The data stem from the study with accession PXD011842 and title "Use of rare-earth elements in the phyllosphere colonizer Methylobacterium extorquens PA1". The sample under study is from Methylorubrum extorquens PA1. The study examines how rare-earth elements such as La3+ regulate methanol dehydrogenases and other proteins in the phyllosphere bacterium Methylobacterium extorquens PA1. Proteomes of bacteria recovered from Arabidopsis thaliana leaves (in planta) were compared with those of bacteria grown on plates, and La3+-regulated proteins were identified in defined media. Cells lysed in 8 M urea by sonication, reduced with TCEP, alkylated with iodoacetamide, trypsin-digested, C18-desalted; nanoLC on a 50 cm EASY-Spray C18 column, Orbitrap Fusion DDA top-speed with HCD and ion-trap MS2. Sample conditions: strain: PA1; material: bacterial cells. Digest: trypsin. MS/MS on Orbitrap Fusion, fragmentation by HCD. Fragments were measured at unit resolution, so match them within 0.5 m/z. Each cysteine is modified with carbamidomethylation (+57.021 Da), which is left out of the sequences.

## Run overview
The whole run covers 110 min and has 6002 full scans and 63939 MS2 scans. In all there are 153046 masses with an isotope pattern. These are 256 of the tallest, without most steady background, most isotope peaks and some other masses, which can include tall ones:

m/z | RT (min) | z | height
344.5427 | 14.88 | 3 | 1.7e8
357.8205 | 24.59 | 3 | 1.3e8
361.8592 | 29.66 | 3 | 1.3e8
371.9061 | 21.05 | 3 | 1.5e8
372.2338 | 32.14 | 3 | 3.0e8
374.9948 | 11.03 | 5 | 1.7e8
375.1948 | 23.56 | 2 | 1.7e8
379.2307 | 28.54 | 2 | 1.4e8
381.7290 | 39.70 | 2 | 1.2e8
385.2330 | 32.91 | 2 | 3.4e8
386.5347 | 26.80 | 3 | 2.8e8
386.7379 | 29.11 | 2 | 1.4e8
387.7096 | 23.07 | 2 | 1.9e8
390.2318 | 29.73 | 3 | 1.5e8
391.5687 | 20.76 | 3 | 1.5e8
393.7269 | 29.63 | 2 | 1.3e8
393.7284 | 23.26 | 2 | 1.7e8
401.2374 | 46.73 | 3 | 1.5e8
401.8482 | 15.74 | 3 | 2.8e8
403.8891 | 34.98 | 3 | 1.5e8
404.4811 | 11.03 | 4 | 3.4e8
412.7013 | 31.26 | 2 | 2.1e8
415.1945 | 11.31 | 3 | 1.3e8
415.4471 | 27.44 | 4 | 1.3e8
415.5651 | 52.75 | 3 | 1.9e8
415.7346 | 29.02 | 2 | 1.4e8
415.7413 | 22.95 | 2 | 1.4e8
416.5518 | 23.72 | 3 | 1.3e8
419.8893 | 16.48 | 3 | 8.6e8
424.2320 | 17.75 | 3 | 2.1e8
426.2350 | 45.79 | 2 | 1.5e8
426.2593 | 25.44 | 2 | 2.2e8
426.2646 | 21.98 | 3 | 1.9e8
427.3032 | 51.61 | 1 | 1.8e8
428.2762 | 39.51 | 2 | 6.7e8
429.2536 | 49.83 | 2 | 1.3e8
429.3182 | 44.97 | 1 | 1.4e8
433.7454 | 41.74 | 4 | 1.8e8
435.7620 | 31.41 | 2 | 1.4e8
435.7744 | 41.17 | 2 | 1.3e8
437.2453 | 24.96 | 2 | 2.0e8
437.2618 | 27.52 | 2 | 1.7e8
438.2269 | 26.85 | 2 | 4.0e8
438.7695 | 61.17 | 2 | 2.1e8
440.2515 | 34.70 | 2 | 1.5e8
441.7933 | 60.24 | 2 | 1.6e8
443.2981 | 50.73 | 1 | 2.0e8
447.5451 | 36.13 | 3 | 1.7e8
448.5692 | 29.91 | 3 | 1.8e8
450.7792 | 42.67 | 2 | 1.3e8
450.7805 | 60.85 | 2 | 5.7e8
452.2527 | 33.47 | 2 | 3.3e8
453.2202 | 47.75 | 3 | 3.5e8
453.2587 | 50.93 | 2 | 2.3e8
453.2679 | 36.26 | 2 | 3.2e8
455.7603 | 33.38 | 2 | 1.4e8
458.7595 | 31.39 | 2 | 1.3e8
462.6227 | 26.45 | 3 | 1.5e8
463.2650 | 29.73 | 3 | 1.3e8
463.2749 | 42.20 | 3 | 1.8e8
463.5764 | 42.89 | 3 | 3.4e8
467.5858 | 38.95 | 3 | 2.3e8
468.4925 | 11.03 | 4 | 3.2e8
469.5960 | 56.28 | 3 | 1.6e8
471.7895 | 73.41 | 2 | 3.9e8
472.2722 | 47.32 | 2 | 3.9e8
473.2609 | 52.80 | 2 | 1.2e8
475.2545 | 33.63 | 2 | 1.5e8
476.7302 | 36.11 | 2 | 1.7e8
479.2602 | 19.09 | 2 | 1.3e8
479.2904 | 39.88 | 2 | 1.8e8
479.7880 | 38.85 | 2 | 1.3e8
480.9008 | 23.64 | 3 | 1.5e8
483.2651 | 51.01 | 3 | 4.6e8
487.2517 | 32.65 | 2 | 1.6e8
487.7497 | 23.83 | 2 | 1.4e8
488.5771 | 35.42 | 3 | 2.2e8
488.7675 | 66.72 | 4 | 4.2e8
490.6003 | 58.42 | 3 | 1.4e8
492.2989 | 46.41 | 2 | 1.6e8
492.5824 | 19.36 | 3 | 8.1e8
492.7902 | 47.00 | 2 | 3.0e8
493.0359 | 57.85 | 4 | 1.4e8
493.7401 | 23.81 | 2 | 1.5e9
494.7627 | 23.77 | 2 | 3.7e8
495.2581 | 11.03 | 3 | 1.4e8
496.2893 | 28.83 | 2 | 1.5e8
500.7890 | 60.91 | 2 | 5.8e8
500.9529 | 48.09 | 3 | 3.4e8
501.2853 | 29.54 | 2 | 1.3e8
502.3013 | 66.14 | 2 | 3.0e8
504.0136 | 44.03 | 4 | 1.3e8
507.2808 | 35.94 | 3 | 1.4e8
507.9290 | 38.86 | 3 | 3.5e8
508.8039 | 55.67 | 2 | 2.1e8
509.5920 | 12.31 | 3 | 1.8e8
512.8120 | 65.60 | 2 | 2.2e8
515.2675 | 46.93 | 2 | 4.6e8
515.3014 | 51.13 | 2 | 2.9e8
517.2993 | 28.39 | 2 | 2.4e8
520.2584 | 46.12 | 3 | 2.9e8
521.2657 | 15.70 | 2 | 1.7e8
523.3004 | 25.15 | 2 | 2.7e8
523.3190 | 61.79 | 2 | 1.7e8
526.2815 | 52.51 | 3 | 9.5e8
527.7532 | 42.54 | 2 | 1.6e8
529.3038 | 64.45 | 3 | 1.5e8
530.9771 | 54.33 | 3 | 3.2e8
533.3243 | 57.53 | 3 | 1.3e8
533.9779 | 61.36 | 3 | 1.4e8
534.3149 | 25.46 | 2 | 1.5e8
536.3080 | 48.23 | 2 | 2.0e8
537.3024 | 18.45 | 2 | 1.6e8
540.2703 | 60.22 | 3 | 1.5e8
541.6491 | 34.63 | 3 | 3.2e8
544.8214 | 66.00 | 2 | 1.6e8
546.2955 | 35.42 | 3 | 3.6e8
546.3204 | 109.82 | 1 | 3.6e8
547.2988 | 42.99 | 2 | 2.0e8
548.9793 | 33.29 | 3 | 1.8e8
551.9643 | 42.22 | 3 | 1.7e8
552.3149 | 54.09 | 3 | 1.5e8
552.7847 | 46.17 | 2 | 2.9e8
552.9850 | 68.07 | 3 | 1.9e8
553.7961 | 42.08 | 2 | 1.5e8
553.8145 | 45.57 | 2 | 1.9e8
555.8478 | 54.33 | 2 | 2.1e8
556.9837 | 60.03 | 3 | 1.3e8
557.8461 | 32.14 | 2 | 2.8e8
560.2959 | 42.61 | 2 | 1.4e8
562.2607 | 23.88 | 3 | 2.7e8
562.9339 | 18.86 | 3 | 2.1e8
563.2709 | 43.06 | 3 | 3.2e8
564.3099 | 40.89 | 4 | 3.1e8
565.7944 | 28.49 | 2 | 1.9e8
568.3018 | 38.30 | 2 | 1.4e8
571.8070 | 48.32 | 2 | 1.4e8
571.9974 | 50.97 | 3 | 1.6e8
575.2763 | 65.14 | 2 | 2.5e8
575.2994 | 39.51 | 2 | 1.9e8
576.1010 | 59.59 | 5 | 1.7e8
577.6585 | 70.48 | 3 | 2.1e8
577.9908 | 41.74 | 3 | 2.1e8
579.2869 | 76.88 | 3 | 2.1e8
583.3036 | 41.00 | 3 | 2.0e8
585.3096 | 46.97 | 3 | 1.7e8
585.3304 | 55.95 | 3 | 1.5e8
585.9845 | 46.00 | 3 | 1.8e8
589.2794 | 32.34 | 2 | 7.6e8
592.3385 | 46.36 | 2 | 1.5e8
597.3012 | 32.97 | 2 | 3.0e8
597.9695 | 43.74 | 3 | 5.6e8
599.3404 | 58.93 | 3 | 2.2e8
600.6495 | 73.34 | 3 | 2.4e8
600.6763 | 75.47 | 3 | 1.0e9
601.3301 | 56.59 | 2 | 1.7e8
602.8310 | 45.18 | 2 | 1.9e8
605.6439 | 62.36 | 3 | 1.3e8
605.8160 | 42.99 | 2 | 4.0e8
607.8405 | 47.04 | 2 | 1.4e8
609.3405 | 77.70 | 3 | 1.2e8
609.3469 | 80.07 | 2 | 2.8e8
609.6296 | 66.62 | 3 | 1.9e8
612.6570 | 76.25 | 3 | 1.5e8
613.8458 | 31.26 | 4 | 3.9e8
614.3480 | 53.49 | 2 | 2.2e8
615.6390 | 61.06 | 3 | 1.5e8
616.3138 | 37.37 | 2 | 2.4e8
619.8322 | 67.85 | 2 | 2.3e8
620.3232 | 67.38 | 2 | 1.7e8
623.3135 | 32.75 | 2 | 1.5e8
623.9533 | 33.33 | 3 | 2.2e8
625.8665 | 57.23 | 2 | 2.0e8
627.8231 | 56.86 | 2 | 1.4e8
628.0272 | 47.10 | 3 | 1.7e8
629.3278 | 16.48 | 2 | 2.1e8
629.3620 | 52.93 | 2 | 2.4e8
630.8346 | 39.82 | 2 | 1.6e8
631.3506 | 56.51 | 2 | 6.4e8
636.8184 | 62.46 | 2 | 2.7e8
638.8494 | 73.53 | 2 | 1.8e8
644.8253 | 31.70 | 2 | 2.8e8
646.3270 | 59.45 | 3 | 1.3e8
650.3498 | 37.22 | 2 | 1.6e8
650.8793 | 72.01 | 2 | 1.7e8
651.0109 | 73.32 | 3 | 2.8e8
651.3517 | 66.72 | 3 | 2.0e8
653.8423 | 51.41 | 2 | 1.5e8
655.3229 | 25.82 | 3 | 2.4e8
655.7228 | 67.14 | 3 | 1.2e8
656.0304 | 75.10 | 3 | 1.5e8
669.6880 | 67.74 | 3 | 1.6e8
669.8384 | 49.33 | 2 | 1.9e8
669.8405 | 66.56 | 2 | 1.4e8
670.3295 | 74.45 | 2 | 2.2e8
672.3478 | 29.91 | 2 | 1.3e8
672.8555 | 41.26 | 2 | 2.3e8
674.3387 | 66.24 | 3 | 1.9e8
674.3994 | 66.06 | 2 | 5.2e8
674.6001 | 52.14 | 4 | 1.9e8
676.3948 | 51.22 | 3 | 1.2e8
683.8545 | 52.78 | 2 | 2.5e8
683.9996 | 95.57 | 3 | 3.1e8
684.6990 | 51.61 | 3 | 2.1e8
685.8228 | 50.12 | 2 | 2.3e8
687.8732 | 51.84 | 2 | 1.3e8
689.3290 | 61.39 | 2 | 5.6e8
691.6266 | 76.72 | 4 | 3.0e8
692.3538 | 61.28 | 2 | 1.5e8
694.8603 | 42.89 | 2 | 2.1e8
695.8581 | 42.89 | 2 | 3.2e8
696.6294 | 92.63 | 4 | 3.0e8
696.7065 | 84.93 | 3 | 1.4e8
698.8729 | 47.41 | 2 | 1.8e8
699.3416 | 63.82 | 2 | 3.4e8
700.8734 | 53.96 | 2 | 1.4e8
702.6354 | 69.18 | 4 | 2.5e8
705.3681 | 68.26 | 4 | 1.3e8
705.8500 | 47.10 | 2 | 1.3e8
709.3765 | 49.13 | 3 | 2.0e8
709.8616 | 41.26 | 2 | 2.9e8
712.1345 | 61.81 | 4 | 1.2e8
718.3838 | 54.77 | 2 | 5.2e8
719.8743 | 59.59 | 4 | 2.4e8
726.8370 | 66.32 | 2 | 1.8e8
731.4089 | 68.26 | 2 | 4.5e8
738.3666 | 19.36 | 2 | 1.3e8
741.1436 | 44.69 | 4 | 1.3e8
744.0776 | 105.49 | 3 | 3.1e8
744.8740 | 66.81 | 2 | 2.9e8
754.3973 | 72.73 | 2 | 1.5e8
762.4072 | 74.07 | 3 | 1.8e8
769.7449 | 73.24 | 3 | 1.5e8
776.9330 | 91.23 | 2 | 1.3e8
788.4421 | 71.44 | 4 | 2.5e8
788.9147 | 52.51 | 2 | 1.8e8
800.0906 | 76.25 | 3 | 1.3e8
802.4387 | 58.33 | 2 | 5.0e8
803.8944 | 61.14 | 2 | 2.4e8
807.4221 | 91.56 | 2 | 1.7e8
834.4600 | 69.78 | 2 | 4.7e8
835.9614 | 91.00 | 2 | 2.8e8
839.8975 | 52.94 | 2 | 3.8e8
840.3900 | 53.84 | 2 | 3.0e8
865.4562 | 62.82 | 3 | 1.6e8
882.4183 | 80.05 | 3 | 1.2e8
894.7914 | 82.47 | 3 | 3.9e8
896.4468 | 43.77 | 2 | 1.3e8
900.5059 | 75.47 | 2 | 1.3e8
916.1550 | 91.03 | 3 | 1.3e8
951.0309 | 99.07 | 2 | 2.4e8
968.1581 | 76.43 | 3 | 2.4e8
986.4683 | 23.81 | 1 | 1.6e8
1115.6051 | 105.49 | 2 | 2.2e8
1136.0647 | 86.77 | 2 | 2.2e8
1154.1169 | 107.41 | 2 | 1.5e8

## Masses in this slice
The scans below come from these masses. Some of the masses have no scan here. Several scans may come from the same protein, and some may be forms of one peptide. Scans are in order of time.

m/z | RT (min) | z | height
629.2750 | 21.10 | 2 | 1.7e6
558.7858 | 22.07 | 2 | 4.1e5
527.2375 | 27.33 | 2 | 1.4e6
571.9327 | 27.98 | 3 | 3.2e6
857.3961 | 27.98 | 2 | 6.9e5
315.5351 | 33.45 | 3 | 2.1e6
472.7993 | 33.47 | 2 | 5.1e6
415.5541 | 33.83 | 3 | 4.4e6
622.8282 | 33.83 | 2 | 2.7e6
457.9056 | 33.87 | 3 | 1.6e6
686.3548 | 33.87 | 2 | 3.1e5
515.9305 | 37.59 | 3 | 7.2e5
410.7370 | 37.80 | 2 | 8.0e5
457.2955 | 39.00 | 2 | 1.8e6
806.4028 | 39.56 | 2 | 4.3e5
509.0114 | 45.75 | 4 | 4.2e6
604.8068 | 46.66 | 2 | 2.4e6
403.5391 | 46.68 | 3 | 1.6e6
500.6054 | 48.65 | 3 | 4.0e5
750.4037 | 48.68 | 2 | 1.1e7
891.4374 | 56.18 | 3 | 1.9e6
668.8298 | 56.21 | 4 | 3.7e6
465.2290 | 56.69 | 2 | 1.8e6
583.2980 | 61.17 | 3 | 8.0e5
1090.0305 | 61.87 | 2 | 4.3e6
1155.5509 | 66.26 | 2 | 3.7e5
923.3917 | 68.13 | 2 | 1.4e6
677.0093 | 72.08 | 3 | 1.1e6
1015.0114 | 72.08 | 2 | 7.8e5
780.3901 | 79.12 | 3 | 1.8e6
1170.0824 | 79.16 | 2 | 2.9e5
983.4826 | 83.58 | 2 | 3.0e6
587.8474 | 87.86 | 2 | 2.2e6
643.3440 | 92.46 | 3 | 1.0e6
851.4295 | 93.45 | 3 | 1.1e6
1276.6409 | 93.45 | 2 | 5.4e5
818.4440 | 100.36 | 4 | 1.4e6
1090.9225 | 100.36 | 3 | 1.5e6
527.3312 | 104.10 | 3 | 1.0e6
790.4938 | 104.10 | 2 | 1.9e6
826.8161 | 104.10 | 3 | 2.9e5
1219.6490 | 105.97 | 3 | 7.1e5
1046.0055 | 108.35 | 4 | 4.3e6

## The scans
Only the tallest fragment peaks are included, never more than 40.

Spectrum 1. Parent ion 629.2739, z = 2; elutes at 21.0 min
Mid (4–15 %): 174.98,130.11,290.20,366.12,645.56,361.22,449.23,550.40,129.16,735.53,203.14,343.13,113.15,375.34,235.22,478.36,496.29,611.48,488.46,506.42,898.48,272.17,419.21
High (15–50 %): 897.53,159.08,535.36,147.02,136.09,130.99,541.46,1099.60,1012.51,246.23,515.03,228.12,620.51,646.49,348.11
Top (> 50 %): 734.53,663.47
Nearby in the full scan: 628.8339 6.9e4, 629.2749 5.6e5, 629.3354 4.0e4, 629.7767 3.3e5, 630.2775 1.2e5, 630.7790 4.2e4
Fragment assignments: y1-H2O+ 129.16, y1-NH3+ 130.11, a2+ 130.99, Imm-Y 136.09, y1+ 147.02, b2+ 159.08, b3-H2O+ 228.12, b3+ or y2+ 246.23, b4-H2O+ 343.13, b4+ 361.22, y3+ 375.34, y7++ 449.23, a5+ 496.29, y4+ 535.36, y9-H2O++ 541.46, y9++ 550.40, prec-H2O++ 620.51, y5+ 663.47, y6+ 734.53, y6+ isotope 735.53, y7+ 897.53, y7+ isotope 898.48, y8+ or b9+ 1012.51, y9+ 1099.60
Suggested sequence: ASSDYAQCEVK [secure]
From: Uncharacterized protein (KEC54_26575, A0A2N9AIS0, Methylorubrum extorquens)

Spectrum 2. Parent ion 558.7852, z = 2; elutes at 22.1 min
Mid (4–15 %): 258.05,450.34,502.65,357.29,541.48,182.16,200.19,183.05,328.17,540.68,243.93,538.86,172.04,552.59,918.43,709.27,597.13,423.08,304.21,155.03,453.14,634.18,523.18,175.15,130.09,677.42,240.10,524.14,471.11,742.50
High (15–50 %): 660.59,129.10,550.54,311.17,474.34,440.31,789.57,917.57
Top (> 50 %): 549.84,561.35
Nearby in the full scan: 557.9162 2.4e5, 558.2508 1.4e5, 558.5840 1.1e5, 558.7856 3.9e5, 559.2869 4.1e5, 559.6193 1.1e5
Fragment assignments: a2+ 172.04, y1+ 175.15, b2-H2O+ 182.16, b2+ 200.19, y2+ 304.21, b3-NH3+ 311.17, b3+ 328.17, b4-NH3+ 440.31, y8-H2O++ 450.34, y4+ 474.34, prec-H2O++ 549.84, y5+ 561.35, y6+ 660.59, y7+ 789.57, y8+ 917.57, y8+ isotope 918.43
Suggested sequence: QAQEVSGIER [secure]
From: MBL fold metallo-hydrolase (KEC54_22185, A0AAX3WC88, Methylorubrum extorquens)

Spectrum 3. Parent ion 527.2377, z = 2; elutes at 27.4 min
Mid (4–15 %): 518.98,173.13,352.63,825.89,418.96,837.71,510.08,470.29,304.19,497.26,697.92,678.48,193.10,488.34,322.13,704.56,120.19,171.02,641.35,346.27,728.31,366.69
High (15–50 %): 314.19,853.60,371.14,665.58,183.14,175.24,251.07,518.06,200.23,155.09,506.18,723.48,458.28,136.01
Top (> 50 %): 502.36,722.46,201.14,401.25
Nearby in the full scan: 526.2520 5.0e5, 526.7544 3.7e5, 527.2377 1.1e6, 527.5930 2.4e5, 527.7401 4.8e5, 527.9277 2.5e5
Fragment assignments: a2+ 173.13, y1+ 175.24, b2-H2O+ 183.14, b2+ 201.14, a3+ or y2+ 304.19, b3-H2O+ 314.19, b4-H2O+ 371.14, y3+ 401.25, y4+ 502.36, y5+ 665.58, y6+ 722.46, y6+ isotope 723.48, y7+ 853.60
Suggested sequence: EAMGYTPER [secure]
From: Ferrochelatase (hemH, A0AAX3WL88, Methylorubrum extorquens)

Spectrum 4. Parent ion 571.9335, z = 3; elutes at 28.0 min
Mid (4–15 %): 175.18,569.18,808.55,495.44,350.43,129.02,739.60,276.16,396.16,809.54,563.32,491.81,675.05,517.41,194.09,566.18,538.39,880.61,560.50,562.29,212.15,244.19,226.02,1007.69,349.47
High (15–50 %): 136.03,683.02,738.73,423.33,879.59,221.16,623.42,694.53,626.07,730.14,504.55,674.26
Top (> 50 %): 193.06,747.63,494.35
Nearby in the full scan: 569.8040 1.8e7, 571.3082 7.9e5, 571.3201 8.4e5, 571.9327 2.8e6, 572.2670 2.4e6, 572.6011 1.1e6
Fragment assignments: Imm-Y 136.03, y1+ 175.18, a2+ 193.06, y3++ 212.15, b2+ 221.16, y2+ 276.16, y3+ 423.33, y4+ 494.35, y4+ isotope 495.44, y9++ 504.55, prec-H2O+++ 566.18, y10++ 569.18, y5+ 623.42, y11++ 626.07, y12++ 683.02, y6+ 694.53, y13++ 747.63, y7+ 808.55, y7+ isotope 809.54, y8+ 879.59, y8+ isotope 880.61, y9+ 1007.69
Suggested sequence: GYENNEKANAEAFTR [secure]
From: AMP-binding protein (KEC54_12170, A0AAX3WL43, Methylorubrum extorquens)

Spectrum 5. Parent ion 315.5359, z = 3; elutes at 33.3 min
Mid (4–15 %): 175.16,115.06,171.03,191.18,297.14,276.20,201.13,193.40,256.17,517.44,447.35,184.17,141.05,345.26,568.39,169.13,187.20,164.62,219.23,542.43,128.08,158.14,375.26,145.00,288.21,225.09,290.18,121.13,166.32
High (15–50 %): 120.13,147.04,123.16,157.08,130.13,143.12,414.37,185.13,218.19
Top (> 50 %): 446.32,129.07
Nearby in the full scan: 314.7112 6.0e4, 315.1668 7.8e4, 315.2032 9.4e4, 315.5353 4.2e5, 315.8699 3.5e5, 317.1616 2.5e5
Fragment assignments: Imm-F 120.13, y1-H2O+ 129.07, y1+ 147.04, a2+ 157.08, b2+ 185.13, y2-NH3+ 201.13, y2+ 218.19, b3+ 256.17, y6++ 345.26, y4+ 414.37, y5+ 542.43
Suggested sequence: LAAFKVPAK [secure]
From: AMP-binding protein (KEC54_12170, A0AAX3WL43, Methylorubrum extorquens)

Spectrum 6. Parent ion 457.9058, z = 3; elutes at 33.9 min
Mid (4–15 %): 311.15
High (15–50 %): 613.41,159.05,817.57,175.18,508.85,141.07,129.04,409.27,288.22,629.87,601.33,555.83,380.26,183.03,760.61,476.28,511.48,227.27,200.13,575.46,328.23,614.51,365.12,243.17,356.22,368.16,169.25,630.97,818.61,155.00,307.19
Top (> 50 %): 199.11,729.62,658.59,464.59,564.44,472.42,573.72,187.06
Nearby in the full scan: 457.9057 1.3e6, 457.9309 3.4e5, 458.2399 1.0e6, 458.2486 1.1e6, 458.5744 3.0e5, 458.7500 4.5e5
Fragment assignments: y1+ 175.18, a2+ 199.11, b2+ 227.27, a3+ 328.23, b3+ 356.22, b7++ 380.26, y7++ or b4-H2O+ 409.27, y4+ 476.28, y9++ 508.85, y10++ 573.72, y5+ 613.41, y5+ isotope 614.51, y11++ 629.87, y6+ 760.61, y7+ 817.57, y7+ isotope 818.61
Suggested sequence: LLEAQGFHETAR [secure]
From: Type II toxin-antitoxin system HicA family toxin (KEC54_23105, A0AAX3WCR3, Methylorubrum extorquens)

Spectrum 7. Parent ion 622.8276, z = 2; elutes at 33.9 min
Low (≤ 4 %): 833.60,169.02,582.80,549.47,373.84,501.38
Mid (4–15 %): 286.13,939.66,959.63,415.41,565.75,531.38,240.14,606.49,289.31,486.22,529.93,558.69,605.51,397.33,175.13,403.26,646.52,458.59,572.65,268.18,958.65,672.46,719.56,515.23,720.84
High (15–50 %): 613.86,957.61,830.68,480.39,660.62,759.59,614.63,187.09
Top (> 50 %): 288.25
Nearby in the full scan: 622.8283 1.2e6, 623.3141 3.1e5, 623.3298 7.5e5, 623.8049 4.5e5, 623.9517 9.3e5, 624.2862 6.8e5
Fragment assignments: b2-H2O+ 169.02, y1+ 175.13, b2+ 187.09, b3-H2O+ 268.18, b3+ 286.13, y2+ 288.25, b4-H2O+ 397.33, y3+ 403.26, b4+ 415.41, y8++ 480.39, b5+ 486.22, y9++ 529.93, y4+ 531.38, prec-H2O++ 613.86, y5+ 660.62, y6+ 759.59, y7+ 830.68, b9-H2O+ 939.66, b9+ 957.61, b9+ isotope 958.65, y8+ 959.63
Suggested sequence: EGVEAVEKDIR [secure]
From: AMP-binding protein (KEC54_12170, A0AAX3WL43, Methylorubrum extorquens)

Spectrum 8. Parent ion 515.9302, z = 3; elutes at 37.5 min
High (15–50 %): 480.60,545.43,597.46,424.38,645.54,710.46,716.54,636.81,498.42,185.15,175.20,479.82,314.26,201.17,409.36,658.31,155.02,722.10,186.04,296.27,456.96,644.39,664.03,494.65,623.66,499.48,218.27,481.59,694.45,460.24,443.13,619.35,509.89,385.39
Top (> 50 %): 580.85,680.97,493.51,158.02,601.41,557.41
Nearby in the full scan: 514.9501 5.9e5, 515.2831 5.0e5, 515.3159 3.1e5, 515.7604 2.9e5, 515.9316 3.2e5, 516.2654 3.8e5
Fragment assignments: a2+ 158.02, y1+ 175.20, y3-H2O+ 385.39, y7++ 424.38, y4+ 460.24, y9++ 545.43, y10++ 580.85, y5+ 597.46, y11++ 645.54, y12++ 680.97, y6+ 710.46, y13++ 716.54
Suggested sequence: NAAEALEHLHGVER [secure]
From: histidine kinase (KEC54_00090, A0AAX3WHB5, Methylorubrum extorquens)

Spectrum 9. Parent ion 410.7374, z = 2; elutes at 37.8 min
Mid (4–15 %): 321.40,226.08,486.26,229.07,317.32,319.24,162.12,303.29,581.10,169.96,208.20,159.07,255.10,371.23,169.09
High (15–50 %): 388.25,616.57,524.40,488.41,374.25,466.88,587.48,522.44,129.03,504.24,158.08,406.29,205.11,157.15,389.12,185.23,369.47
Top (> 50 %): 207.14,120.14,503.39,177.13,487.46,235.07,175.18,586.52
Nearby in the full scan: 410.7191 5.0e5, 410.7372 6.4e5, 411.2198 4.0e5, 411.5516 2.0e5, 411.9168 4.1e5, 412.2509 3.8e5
Fragment assignments: Imm-F 120.14, y1-H2O+ 157.15, y1-NH3+ 158.08, y1+ 175.18, a2+ 207.14, b2+ 235.07, y2+ 303.29, y3+ 374.25, y4+ 487.46, y5+ 586.52, y5+ isotope 587.48
Suggested sequence: SFVLAQR [probable]
From: diguanylate cyclase (TK0001_1496, A0A2N9AL65, Methylorubrum extorquens)

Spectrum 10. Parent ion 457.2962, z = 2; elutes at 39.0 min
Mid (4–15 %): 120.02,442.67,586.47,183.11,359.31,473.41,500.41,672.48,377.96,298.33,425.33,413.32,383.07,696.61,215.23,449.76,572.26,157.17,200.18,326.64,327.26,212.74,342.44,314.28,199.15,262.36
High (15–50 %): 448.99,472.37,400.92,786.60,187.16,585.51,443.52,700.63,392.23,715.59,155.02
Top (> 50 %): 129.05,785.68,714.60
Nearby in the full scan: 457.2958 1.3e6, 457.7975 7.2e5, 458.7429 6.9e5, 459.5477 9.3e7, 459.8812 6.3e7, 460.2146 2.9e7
Fragment assignments: b2-NH3+ 183.11, b2+ 200.18, b4-H2O++ 212.74, y3-NH3+ 342.44, y3+ 359.31, b4-NH3+ 425.33, y4+ 472.37, y4+ isotope 473.41, y5+ 585.51, y5+ isotope 586.47, y6-H2O+ 696.61, y6+ 714.60, y6+ isotope 715.59, y7+ 785.68, y7+ isotope 786.60
Suggested sequence: KAELLARL [secure]
From: SHOCT domain-containing protein (TK0001_2605, A0A2N9APB2, Methylorubrum extorquens)

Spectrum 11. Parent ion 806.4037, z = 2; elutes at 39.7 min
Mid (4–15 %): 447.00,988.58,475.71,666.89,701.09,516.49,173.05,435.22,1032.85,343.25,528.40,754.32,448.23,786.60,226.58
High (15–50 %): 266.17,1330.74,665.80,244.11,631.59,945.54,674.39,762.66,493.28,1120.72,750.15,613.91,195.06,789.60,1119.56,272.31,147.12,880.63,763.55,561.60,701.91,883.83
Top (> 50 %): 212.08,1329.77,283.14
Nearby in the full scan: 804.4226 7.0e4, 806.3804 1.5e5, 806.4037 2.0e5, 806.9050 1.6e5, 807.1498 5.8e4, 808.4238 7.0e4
Fragment assignments: y1+ 147.12, b2-NH3+ 195.06, b2+ 212.08, b3-NH3+ 266.17, b3+ 283.14, b5+ 493.28, y13++ 665.80, y14++ 701.09, y9+ 945.54, y11+ 1119.56, y13+ 1329.77, y13+ isotope 1330.74
Suggested sequence: NPAPLSSDNEAGALQK [probable]
From: HpnL family protein (KEC54_18970, A0AAX3WAN3, Methylorubrum extorquens)

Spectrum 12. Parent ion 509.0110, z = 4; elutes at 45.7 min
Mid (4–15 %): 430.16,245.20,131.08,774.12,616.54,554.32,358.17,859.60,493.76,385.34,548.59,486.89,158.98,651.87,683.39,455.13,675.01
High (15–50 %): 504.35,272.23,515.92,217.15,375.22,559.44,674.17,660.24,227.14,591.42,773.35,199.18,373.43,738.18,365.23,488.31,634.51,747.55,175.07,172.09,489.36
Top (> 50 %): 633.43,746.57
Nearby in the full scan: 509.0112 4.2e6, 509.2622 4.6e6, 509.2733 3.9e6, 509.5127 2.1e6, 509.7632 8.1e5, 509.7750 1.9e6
Fragment assignments: y1+ 175.07, a2+ 217.15, b2-H2O+ 227.14, b2+ 245.20, y3-NH3+ or b6++ 358.17, y3+ 375.22, y4+ 488.31, y14+++ or b14+++ 515.92, y5+ 559.44, y11++ 591.42, y12++ 660.24, b12++ 674.17, b13++ 738.18, b14++ or y14++ 773.35
Suggested sequence: MIEDPEHRPAGLQALAER [secure]
From: SHOCT domain-containing protein (TK0001_2605, A0A2N9APB2, Methylorubrum extorquens)

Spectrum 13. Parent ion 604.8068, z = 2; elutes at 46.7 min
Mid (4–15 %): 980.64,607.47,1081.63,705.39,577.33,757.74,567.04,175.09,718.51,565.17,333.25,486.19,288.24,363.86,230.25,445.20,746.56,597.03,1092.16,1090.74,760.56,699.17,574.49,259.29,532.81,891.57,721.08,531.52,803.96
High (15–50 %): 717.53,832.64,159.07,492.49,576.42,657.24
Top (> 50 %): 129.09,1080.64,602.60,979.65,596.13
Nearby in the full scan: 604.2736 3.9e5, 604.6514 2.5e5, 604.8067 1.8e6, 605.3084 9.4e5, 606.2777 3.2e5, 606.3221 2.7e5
Fragment assignments: Imm-W 159.07, y1+ 175.09, b2+ 230.25, y2+ 288.24, b4+ 492.49, prec-H2O++ 596.13, y4+ 602.60, b5+ 607.47, y5+ 717.53, y5+ isotope 718.51, y6+ 832.64, y7+ 979.65, y7+ isotope 980.64, y8+ 1080.64, y8+ isotope 1081.63
Suggested sequence: KTFDDWQLR [secure]
From: Invasion associated locus B family protein (TK0001_5749, A0A2N9AYD7, Methylorubrum extorquens)

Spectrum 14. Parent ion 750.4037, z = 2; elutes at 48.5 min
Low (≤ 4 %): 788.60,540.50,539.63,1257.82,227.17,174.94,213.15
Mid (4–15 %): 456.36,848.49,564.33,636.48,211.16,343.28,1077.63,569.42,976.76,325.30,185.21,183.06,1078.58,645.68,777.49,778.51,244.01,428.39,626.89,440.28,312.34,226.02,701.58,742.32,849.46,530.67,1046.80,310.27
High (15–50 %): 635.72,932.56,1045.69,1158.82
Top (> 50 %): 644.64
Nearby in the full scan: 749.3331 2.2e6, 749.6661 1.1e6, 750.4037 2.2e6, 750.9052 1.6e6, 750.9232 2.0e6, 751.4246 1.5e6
Fragment assignments: a2+ 185.21, b2+ 213.15, b3+ 310.27, y10++ 539.63, y5+ 564.33, y12++ 644.64, y7+ 777.49, y8+ 848.49, y8+ isotope 849.46, y9+ 976.76, y10+ 1077.63
Suggested sequence: IVPLTQANVCASAR [secure]
From: AMP-binding protein (KEC54_12170, A0AAX3WL43, Methylorubrum extorquens)

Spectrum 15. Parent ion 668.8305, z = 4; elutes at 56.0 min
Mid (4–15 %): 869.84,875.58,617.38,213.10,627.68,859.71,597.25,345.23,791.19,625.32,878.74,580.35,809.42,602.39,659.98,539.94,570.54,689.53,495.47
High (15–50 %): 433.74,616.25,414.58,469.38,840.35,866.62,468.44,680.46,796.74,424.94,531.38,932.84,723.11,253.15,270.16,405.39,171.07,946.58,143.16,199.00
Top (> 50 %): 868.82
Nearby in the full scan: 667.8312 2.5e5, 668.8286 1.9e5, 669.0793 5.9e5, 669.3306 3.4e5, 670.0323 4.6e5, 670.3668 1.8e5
Fragment assignments: b7++ 405.39, b8++ 433.74, b4+ 468.44, b9++ 469.38, y5+ 531.38, y6+ 602.39, y12++ or y19-H2O+++ 616.25, b6+ 680.46, y7+ 689.53, y14++ 723.11, y15++ 796.74, b7+ 809.42, y16++ 840.35, y17-H2O++ 859.71, b8+ 866.62, y17++ 868.82, y9+ 875.58, y19++ 932.84, y10+ 946.58
Suggested sequence: LRPTPDEGAGSFTLHFAGESAGPTEK [secure]
From: AMP-binding protein (KEC54_12170, A0AAX3WL43, Methylorubrum extorquens)

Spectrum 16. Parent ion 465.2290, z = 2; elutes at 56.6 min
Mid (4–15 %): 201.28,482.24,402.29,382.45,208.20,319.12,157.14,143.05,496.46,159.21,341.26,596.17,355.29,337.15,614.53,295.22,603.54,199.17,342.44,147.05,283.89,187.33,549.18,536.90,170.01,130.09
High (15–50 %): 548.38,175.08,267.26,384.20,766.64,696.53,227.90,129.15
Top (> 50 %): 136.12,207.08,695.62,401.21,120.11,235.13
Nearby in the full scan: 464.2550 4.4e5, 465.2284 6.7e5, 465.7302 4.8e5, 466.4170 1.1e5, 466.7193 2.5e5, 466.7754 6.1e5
Fragment assignments: Imm-F 120.11, y1-H2O+ 157.14, y1+ 175.08, a2+ 207.08, b2+ 235.13, b3+ 382.45, y3+ 401.21, y3+ isotope 402.29, y4+ 548.38, y5+ 695.62, y5+ isotope 696.53, y6+ 766.64
Suggested sequence: YAFFPER [secure]
From: SHOCT domain-containing protein (TK0001_2605, A0A2N9APB2, Methylorubrum extorquens)

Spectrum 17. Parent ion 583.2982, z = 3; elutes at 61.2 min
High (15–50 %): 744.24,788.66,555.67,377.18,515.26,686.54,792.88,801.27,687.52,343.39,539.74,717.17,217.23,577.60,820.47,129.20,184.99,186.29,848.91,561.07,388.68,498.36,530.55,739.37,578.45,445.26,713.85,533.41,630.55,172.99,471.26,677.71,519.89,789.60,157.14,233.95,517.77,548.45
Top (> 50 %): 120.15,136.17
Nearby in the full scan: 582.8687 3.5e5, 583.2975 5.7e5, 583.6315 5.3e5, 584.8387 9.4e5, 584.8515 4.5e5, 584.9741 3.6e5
Fragment assignments: Imm-F 120.15, Imm-Y 136.17, y1-H2O+ 157.14, b3+ 377.18, y4-NH3+ 498.36, y4+ 515.26, y9++ 519.89, y10++ 548.45, prec-H2O+++ 577.60, y5+ 630.55, y12++ 686.54, y13++ 744.24, y7+ 788.66, y7+ isotope 789.60, y14++ 801.27
Suggested sequence: FNDLYGHLTGDQVLR [secure]
From: diguanylate cyclase (TK0001_1496, A0A2N9AL65, Methylorubrum extorquens)

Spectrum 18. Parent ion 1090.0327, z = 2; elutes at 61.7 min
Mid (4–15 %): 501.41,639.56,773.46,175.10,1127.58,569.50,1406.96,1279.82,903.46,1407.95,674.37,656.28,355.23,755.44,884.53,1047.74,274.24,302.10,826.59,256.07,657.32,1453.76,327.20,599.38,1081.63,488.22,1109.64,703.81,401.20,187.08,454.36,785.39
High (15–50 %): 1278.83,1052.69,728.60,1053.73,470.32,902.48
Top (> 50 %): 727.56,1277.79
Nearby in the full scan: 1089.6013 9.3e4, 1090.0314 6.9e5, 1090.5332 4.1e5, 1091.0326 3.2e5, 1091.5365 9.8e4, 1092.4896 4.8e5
Fragment assignments: y1+ 175.10, b2+ 187.08, b3-H2O+ 256.07, b3+ or y2+ 274.24, b4-H2O+ 355.23, b5-H2O+ 470.32, b5+ 488.22, y5+ 501.41, y12++ 639.56, b7-H2O+ 656.28, b7+ 674.37, y13++ 703.81, y7+ 727.56, y7+ isotope 728.60, b8-H2O+ 755.44, b8+ 773.46, y8+ 826.59, b9-H2O+ 884.53, b9+ 902.48, b9+ isotope 903.46, y10+ 1052.69, y10+ isotope 1053.73, b11-H2O+ 1109.64, b11+ 1127.58, y12+ 1277.79, y12+ isotope 1278.83, y13+ 1406.96, y13+ isotope 1407.95
Suggested sequence: GESVDGEVEPQPEVPEGGLVR [secure]
From: HPr family phosphocarrier protein (BK022_20450, A0A1S1P253, Methylorubrum extorquens)

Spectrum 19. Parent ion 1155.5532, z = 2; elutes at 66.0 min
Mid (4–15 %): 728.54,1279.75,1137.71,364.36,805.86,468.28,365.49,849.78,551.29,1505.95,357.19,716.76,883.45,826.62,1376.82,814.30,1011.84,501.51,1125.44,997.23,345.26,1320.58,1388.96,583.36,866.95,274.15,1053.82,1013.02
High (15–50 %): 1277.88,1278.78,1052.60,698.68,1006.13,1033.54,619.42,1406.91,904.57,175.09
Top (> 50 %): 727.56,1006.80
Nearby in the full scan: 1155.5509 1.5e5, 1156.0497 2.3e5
Relative to scan 18, the neutral mass is about 131.04 Da heavier. Recurring here: that scan's y5+, y7+, y8+, y12+ and y13+. Moved by the same mass: scan 18's b5+ to 619.42 (b6+ here), b8+ to 904.57 (b9+ here), b9+ to 1033.54 (b10+ here).
Fragment assignments: y5+ 501.51, b6+ 619.42, y7+ 727.56, y7+ isotope 728.54, y8+ 826.62, b9+ 904.57, y19++ 997.23, b10+ 1033.54, y10+ or y20-H2O++ 1052.60, y12+ 1277.88, y12+ isotope 1278.78, y13+ 1406.91, y14+ 1505.95
Suggested sequence: MGESVDGEVEPQPEVPEGGLVR [secure]
From: HPr family phosphocarrier protein (BK022_20450, A0A1S1P253, Methylorubrum extorquens)

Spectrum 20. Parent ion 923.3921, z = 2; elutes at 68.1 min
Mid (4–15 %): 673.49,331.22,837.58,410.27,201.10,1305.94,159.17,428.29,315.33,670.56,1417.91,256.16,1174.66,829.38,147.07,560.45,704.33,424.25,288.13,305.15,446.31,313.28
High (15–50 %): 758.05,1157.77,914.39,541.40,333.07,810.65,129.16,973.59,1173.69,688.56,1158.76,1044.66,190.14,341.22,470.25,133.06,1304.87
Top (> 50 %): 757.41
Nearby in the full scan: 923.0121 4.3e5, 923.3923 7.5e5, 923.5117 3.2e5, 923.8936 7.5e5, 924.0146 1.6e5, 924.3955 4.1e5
Fragment assignments: y1-H2O+ 129.16, y1+ 147.07, Imm-W 159.17, a3+ 305.15, y3-H2O+ 313.28, b3-H2O+ 315.33, y3+ 331.22, b3+ 333.07, y4-H2O+ 428.29, y4+ 446.31, y5+ 560.45, b6+ 673.49, y13++ 757.41, y7+ 810.65, y14++ 837.58, prec-H2O++ 914.39, y8+ 973.59, y9+ 1044.66, y10+ 1173.69, y10+ isotope 1174.66
Suggested sequence: DGCPGWEAYSYNDAIK [secure]
From: Uncharacterized protein (KEC54_26575, A0A2N9AIS0, Methylorubrum extorquens)

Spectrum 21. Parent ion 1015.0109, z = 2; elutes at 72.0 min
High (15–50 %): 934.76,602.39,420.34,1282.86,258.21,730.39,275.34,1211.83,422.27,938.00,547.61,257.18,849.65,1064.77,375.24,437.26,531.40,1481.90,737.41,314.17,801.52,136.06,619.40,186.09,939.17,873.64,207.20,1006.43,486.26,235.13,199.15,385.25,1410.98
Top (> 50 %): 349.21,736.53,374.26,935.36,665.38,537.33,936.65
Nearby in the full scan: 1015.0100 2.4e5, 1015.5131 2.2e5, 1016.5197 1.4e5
Fragment assignments: Imm-Y 136.06, a2+ 207.20, b2+ 235.13, y2-H2O+ 257.18, y2+ 275.34, b3+ 349.21, y3+ 374.26, y3+ isotope 375.24, b4+ 420.34, b5-NH3+ 531.40, y4+ 537.33, b6-NH3+ 602.39, b6+ 619.40, y6+ 665.38, b7-NH3+ 730.39, y7+ 736.53, y7+ isotope 737.41, b8-NH3+ 801.52, y8+ 849.65, y9+ 936.65, prec-H2O++ 1006.43, y10+ 1064.77, y11+ 1211.83, y12+ 1282.86, y13+ 1410.98, y14+ 1481.90
Suggested sequence: AYNAQAQAFQSIAGAYVQK [secure]
From: Uncharacterized protein (KEC54_26575, A0A2N9AIS0, Methylorubrum extorquens)

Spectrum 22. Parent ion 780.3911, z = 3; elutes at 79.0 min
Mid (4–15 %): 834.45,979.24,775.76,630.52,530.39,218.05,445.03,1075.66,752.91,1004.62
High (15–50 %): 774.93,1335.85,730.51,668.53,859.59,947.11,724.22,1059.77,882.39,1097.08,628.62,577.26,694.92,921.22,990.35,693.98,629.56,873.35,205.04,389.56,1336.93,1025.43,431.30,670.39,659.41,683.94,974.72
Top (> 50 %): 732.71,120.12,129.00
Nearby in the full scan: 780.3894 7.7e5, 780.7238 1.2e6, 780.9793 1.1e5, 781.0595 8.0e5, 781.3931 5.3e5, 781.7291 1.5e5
Fragment assignments: Imm-F 120.12, b2+ 205.04, y2+ 218.05, b4-NH3+ 431.30, y5+ 530.39, b5+ 577.26, y12-H2O++ 659.41, y12++ 668.53, y7+ 730.51, y13++ 732.71, y8+ 859.59, y15++ 882.39, y9+ 974.72, b8+ 1004.62, y10+ 1075.66, y12+ 1335.85, y12+ isotope 1336.93
Suggested sequence: FGNEEWLKPYTDETVQALAK [secure]
From: Ferrochelatase (hemH, A0AAX3WL88, Methylorubrum extorquens)

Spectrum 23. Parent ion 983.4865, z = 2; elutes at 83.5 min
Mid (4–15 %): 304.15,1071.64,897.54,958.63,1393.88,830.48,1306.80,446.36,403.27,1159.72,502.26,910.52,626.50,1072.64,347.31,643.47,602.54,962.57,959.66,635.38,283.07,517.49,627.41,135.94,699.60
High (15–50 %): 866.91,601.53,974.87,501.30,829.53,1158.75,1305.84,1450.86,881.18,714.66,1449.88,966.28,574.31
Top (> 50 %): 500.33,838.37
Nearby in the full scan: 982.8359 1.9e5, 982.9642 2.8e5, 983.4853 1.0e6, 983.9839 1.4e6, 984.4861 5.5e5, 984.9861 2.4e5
Fragment assignments: y2+ 304.15, y3+ 403.27, y4+ 500.33, y4+ isotope 501.30, b5+ 517.49, b6+ 574.31, y5+ 601.53, y5+ isotope 602.54, b7-H2O+ 643.47, y6+ 714.66, y7+ 829.53, y7+ isotope 830.48, y15++ 838.37, y16++ 866.91, y8+ 958.63, y8+ isotope 959.66, prec-H2O++ 974.87, y9+ 1071.64, y9+ isotope 1072.64, y10+ 1158.75, y10+ isotope 1159.72, y11+ 1305.84, y11+ isotope 1306.80, y13+ 1449.88
Suggested sequence: FSGPQGSFSLEDLTPVER [secure]
From: SHOCT domain-containing protein (TK0001_2605, A0A2N9APB2, Methylorubrum extorquens)

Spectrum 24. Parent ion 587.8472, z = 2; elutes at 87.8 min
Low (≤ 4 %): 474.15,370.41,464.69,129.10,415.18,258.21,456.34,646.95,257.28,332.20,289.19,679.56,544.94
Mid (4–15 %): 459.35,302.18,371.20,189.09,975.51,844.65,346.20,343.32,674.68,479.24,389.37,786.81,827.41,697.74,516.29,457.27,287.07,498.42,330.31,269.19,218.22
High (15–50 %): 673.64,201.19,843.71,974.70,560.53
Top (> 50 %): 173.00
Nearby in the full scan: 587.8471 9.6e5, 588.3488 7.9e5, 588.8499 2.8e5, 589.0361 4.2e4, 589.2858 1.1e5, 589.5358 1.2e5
Fragment assignments: a2+ 173.00, b2+ 201.19, y2+ 218.22, y3+ 289.19, b3+ 332.20, y4+ 346.20, b4-H2O+ 371.20, b4+ 389.37, y5+ 459.35, y6+ 560.53, y7+ 673.64, y7+ isotope 674.68, y8+ 786.81, y9+ 843.71, y9+ isotope 844.65, y10+ 974.70, y10+ isotope 975.51
Suggested sequence: SIMGLLTLGAAK [secure]
From: HPr family phosphocarrier protein (BK022_20450, A0A1S1P253, Methylorubrum extorquens)

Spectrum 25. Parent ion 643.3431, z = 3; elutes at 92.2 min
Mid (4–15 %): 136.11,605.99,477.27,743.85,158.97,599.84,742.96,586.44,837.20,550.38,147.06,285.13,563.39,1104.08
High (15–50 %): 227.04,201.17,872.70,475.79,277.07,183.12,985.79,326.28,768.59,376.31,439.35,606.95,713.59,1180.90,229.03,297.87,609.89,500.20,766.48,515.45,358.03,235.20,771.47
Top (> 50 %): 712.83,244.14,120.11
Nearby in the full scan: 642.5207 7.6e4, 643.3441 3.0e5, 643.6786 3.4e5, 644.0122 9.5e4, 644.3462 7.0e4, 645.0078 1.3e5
Fragment assignments: Imm-F 120.11, y1+ 147.06, a2+ 201.17, b2+ 229.03, y2+ 244.14, y3-NH3+ 326.28, b3+ 376.31, a4+ 477.27, y11++ or y16-H2O+++ 599.84, y16+++ 605.99, y13++ 712.83, y7+ 771.47, y8+ 872.70, y9+ 985.79
Suggested sequence: LDFEPEVILTSFHGVPK [secure]
From: Ferrochelatase (hemH, A0AAX3WL88, Methylorubrum extorquens)

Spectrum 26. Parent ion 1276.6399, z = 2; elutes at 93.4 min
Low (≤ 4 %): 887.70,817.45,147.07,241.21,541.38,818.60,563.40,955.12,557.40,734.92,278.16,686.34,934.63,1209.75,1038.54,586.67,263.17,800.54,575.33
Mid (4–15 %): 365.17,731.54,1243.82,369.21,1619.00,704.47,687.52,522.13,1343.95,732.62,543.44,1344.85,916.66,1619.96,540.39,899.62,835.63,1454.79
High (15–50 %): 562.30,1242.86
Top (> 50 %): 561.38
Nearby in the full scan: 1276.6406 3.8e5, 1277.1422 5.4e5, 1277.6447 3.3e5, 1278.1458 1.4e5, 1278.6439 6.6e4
Fragment assignments: y1+ 147.07, b3-H2O+ 241.21, y2+ 278.16, y3+ 365.17, b4-H2O+ 369.21, y5-H2O+ 543.44, b6-H2O+ 557.40, y5+ 561.38, y5+ isotope 562.30, b6+ 575.33, b7-H2O+ 704.47, y7+ 731.54, y7+ isotope 732.62, b8-H2O+ 817.45, b8+ 835.63, y9+ 887.70, b9-H2O+ 916.66, b9+ 934.63, b11+ 1209.75, y12+ 1242.86, y12+ isotope 1243.82, y13+ 1343.95, y13+ isotope 1344.85, y14-NH3+ 1454.79, y15+ 1619.00, y15+ isotope 1619.96
Suggested sequence: NGSQSTFIVFQTPEEGVGIPVSMK [probable]
From: Invasion associated locus B family protein (TK0001_5749, A0A2N9AYD7, Methylorubrum extorquens)

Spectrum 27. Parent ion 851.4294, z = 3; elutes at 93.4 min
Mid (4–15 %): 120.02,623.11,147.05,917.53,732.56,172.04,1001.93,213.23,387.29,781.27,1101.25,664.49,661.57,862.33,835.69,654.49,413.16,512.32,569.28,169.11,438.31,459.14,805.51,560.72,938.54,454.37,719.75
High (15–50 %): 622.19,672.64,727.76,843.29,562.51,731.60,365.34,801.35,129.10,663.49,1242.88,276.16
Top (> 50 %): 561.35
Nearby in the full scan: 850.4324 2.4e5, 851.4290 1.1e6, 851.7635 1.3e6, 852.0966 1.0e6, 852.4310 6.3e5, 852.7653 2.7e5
The same neutral mass as scan 26, in a different charge state and at about the same time. The peaks in common include scan 26's b8+, y1+, y3+, y5+, y7+ and y12+.
Fragment assignments: Imm-F 120.02, y1+ 147.05, b2+ 172.04, y3+ 365.34, b4+ 387.29, y5+ 561.35, y5+ isotope 562.51, y12++ 622.19, y13-H2O++ 663.49, y13++ 672.64, y7+ 731.60, y7+ isotope 732.56, b8+ 835.69, b16++ 862.33, b9-NH3+ 917.53, y12+ 1242.88
Suggested sequence: NGSQSTFIVFQTPEEGVGIPVSMK [probable]
From: Invasion associated locus B family protein (TK0001_5749, A0A2N9AYD7, Methylorubrum extorquens)

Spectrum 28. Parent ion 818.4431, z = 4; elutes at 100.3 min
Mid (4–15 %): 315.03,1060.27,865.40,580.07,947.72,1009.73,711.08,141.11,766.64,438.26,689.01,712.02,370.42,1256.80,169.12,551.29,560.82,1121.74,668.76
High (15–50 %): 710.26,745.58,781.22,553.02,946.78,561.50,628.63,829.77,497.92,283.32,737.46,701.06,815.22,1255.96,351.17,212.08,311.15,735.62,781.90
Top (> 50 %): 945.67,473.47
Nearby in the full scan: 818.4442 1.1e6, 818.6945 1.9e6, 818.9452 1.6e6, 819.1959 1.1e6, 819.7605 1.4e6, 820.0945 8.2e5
Fragment assignments: a2+ 141.11, b2+ 169.12, y8++ 473.47, b10++ 553.02, y11++ 580.07, y12++ 628.63, b14++ 710.26, y6+ 735.62, b15++ 745.58, b16++ 781.22, b17++ 829.77, b18++ 865.40, y8+ 945.67, y8+ isotope 946.78, y12+ 1255.96, y12+ isotope 1256.80
Suggested sequence: PATTLHELIQAGADAAPALSSPGGVPLTFQALR [probable]
From: AMP-binding protein (KEC54_12170, A0AAX3WL43, Methylorubrum extorquens)

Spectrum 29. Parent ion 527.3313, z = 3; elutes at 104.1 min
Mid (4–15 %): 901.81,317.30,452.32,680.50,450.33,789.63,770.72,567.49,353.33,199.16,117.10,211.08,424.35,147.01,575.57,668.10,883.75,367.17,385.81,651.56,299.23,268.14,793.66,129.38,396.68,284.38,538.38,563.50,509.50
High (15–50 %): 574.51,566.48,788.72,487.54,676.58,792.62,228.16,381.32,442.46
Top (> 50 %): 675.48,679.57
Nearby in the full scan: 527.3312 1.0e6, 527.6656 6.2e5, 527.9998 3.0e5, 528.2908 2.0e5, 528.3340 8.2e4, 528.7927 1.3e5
Fragment assignments: y1-H2O+ 129.38, y1+ 147.01, b2+ 228.16, b3+ 299.23, y3+ 317.30, y8-H2O++ 385.81, y9-H2O++ 442.46, y5+ 487.54, b5+ 509.50, b6+ 566.48, b6+ isotope 567.49, y6+ 574.51, y6+ isotope 575.57, a7+ 651.56, y14-H2O++ 668.10, y7+ 675.48, y7+ isotope 676.58, b7+ 679.57, b7+ isotope 680.50, y8+ 788.72, y8+ isotope 789.63, b8+ 792.62, b8+ isotope 793.66, y9-H2O+ 883.75, y9+ 901.81
Suggested sequence: VQAPLGILLTSGLGLK [secure]
From: Invasion associated locus B family protein (TK0001_5749, A0A2N9AYD7, Methylorubrum extorquens)

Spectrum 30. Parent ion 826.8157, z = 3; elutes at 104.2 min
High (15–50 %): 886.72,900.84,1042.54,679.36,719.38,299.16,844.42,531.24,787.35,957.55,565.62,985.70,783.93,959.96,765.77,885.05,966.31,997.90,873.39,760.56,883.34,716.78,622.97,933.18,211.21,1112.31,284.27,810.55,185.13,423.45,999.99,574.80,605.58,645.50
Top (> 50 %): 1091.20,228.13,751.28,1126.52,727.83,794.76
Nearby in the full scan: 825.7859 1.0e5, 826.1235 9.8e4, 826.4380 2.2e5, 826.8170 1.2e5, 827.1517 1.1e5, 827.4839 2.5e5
Compared with scan 29, this peptide measures about 898.45 Da heavier. Shared peaks include that scan's b2+, b3+ and b7+.
Fragment assignments: b2-NH3+ 211.21, b2+ 228.13, b3+ 299.16, b7+ 679.36, y21+++ or y14-H2O++ 727.83, y22+++ 751.28, y15++ or y7-NH3+ 787.35, y16++ 844.42, b18-H2O++ 886.72, y17++ 900.84, y18++ 957.55, b19++ 959.96, y19++ 985.70, y20++ 1042.54, y22++ 1126.52
Suggested sequence: VQAPLGILLTSGLGLKIDQTDIGR [probable]
From: Invasion associated locus B family protein (TK0001_5749, A0A2N9AYD7, Methylorubrum extorquens)

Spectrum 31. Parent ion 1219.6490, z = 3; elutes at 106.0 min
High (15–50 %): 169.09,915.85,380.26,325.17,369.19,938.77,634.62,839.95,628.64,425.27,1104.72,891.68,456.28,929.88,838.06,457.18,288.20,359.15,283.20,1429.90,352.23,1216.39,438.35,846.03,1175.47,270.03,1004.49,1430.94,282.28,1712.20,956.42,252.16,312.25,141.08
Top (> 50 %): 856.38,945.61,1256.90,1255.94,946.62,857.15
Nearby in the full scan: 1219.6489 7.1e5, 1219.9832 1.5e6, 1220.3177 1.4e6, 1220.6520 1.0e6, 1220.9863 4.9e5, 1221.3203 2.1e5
Against scan 28, this peptide measures about 386.18 Da heavier. Shared peaks include scan 28's y8+, y12+ and y12++. Shifted by that mass, divided by the ion's charge: that scan's b15++ to 938.77 (b19++ here).
Fragment assignments: y2+ or b3+ 288.20, y3+ 359.15, b4-H2O+ 369.19, a5+ 456.28, y12++ 628.64, y5+ 634.62, y17++ 856.38, y18++ 891.68, b19++ 938.77, y8+ 945.61, y8+ isotope 946.62, y12+ 1255.94, y14+ 1429.90, y14+ isotope 1430.94
Suggested sequence: EASVPATTLHELIQAGADAAPALSSPGGVPLTFQALR [uncertain]
From: AMP-binding protein (KEC54_12170, A0AAX3WL43, Methylorubrum extorquens), if the peptide is right

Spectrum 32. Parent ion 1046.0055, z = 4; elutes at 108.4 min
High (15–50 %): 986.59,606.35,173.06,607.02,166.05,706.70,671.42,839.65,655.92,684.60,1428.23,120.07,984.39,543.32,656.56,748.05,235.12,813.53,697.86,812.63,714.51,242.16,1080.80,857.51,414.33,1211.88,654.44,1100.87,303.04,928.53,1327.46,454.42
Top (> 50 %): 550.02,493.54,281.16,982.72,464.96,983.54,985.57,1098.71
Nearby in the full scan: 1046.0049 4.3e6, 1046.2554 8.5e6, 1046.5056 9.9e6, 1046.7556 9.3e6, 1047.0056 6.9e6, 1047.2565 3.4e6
Fragment assignments: none
Suggested sequence: no reliable match

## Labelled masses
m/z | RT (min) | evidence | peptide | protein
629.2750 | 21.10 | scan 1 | ASSDYAQCEVK | Uncharacterized protein (A0A2N9AIS0)
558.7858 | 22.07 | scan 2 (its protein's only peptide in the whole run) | QAQEVSGIER | MBL fold metallo-hydrolase (A0AAX3WC88) (rests on one peptide)
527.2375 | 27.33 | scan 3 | EAMGYTPER | hemH
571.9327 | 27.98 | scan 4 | GYENNEKANAEAFTR | AMP-binding protein (A0AAX3WL43)
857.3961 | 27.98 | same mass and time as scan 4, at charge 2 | GYENNEKANAEAFTR | AMP-binding protein (A0AAX3WL43)
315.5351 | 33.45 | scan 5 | LAAFKVPAK | AMP-binding protein (A0AAX3WL43)
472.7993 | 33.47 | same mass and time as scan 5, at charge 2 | LAAFKVPAK | AMP-binding protein (A0AAX3WL43)
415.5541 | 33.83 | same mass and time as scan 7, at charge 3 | EGVEAVEKDIR | AMP-binding protein (A0AAX3WL43)
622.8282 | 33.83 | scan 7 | EGVEAVEKDIR | AMP-binding protein (A0AAX3WL43)
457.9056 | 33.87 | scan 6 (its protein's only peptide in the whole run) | LLEAQGFHETAR | Type II toxin-antitoxin system HicA family toxin (A0AAX3WCR3) (rests on one peptide)
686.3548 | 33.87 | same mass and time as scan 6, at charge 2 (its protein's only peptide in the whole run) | LLEAQGFHETAR | Type II toxin-antitoxin system HicA family toxin (A0AAX3WCR3) (rests on one peptide)
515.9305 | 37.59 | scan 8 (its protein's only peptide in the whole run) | NAAEALEHLHGVER | histidine kinase (A0AAX3WHB5) (rests on one peptide)
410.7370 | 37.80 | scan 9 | SFVLAQR | diguanylate cyclase (A0A2N9AL65)
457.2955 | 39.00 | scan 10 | KAELLARL | SHOCT domain-containing protein (A0A2N9APB2)
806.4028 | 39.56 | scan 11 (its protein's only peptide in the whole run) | NPAPLSSDNEAGALQK | HpnL family protein (A0AAX3WAN3) (rests on one peptide)
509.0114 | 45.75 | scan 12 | MIEDPEHRPAGLQALAER | SHOCT domain-containing protein (A0A2N9APB2)
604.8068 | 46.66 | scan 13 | KTFDDWQLR | Invasion associated locus B family protein (A0A2N9AYD7)
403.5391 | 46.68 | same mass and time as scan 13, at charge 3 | KTFDDWQLR | Invasion associated locus B family protein (A0A2N9AYD7)
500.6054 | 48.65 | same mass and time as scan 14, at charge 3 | IVPLTQANVCASAR | AMP-binding protein (A0AAX3WL43)
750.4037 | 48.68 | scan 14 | IVPLTQANVCASAR | AMP-binding protein (A0AAX3WL43)
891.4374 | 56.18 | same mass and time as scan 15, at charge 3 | LRPTPDEGAGSFTLHFAGESAGPTEK | AMP-binding protein (A0AAX3WL43)
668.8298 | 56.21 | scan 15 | LRPTPDEGAGSFTLHFAGESAGPTEK | AMP-binding protein (A0AAX3WL43)
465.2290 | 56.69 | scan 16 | YAFFPER | SHOCT domain-containing protein (A0A2N9APB2)
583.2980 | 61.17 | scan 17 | FNDLYGHLTGDQVLR | diguanylate cyclase (A0A2N9AL65)
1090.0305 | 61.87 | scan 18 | GESVDGEVEPQPEVPEGGLVR | HPr family phosphocarrier protein (A0A1S1P253)
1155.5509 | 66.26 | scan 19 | MGESVDGEVEPQPEVPEGGLVR | HPr family phosphocarrier protein (A0A1S1P253)
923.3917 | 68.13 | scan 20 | DGCPGWEAYSYNDAIK | Uncharacterized protein (A0A2N9AIS0)
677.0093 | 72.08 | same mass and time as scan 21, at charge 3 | AYNAQAQAFQSIAGAYVQK | Uncharacterized protein (A0A2N9AIS0)
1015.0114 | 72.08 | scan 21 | AYNAQAQAFQSIAGAYVQK | Uncharacterized protein (A0A2N9AIS0)
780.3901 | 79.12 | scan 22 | FGNEEWLKPYTDETVQALAK | hemH
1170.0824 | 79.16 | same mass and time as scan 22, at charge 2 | FGNEEWLKPYTDETVQALAK | hemH
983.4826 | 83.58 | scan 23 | FSGPQGSFSLEDLTPVER | SHOCT domain-containing protein (A0A2N9APB2)
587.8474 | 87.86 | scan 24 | SIMGLLTLGAAK | HPr family phosphocarrier protein (A0A1S1P253)
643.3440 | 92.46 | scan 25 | LDFEPEVILTSFHGVPK | hemH
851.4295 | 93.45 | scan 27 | NGSQSTFIVFQTPEEGVGIPVSMK | Invasion associated locus B family protein (A0A2N9AYD7)
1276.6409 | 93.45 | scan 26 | NGSQSTFIVFQTPEEGVGIPVSMK | Invasion associated locus B family protein (A0A2N9AYD7)
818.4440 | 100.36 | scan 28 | PATTLHELIQAGADAAPALSSPGGVPLTFQALR | AMP-binding protein (A0AAX3WL43)
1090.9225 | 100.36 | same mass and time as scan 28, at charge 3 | PATTLHELIQAGADAAPALSSPGGVPLTFQALR | AMP-binding protein (A0AAX3WL43)
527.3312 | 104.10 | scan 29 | VQAPLGILLTSGLGLK | Invasion associated locus B family protein (A0A2N9AYD7)
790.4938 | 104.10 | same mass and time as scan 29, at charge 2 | VQAPLGILLTSGLGLK | Invasion associated locus B family protein (A0A2N9AYD7)
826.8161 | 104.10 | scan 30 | VQAPLGILLTSGLGLKIDQTDIGR | Invasion associated locus B family protein (A0A2N9AYD7)
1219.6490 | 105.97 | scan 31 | EASVPATTLHELIQAGADAAPALSSPGGVPLTFQALR (uncertain) | AMP-binding protein (A0AAX3WL43), if the peptide is right
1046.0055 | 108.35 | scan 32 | unknown | -

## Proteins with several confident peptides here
- Scans 1, 20 and 21: 3 peptides of Uncharacterized protein (KEC54_26575, A0A2N9AIS0, Methylorubrum extorquens). These scans cover residues 51-85 and 92-102 of its 106 residues.
- Scans 3, 22 and 25: 3 peptides of Ferrochelatase (hemH, A0AAX3WL88, Methylorubrum extorquens). These scans cover residues 214-230, 252-260 and 269-288 of its 356 residues.
- Scans 4, 5, 7, 14, 15 and 28: 6 peptides of AMP-binding protein (KEC54_12170, A0AAX3WL43, Methylorubrum extorquens). These scans cover residues 20-52, 144-169, 193-206, 385-399, 474-484 and 491-499 of its 526 residues. Scan 31 may belong here too.
- Scans 9 and 17: 2 peptides of diguanylate cyclase (TK0001_1496, A0A2N9AL65, Methylorubrum extorquens). These scans cover residues 24-30 and 240-254 of its 369 residues.
- Scans 10, 12, 16 and 23: 4 peptides of SHOCT domain-containing protein (TK0001_2605, A0A2N9APB2, Methylorubrum extorquens). These scans cover residues 1-18, 118-124, 160-177 and 259-266 of its 266 residues.
- Scans 13, 26, 27, 29 and 30: 4 peptides of Invasion associated locus B family protein (TK0001_5749, A0A2N9AYD7, Methylorubrum extorquens). These scans cover residues 44-52, 97-120 and 147-170 of its 180 residues.
- Scans 18, 19 and 24: 3 peptides of HPr family phosphocarrier protein (BK022_20450, A0A1S1P253, Methylorubrum extorquens). These scans cover residues 1-22 and 64-75 of its 107 residues.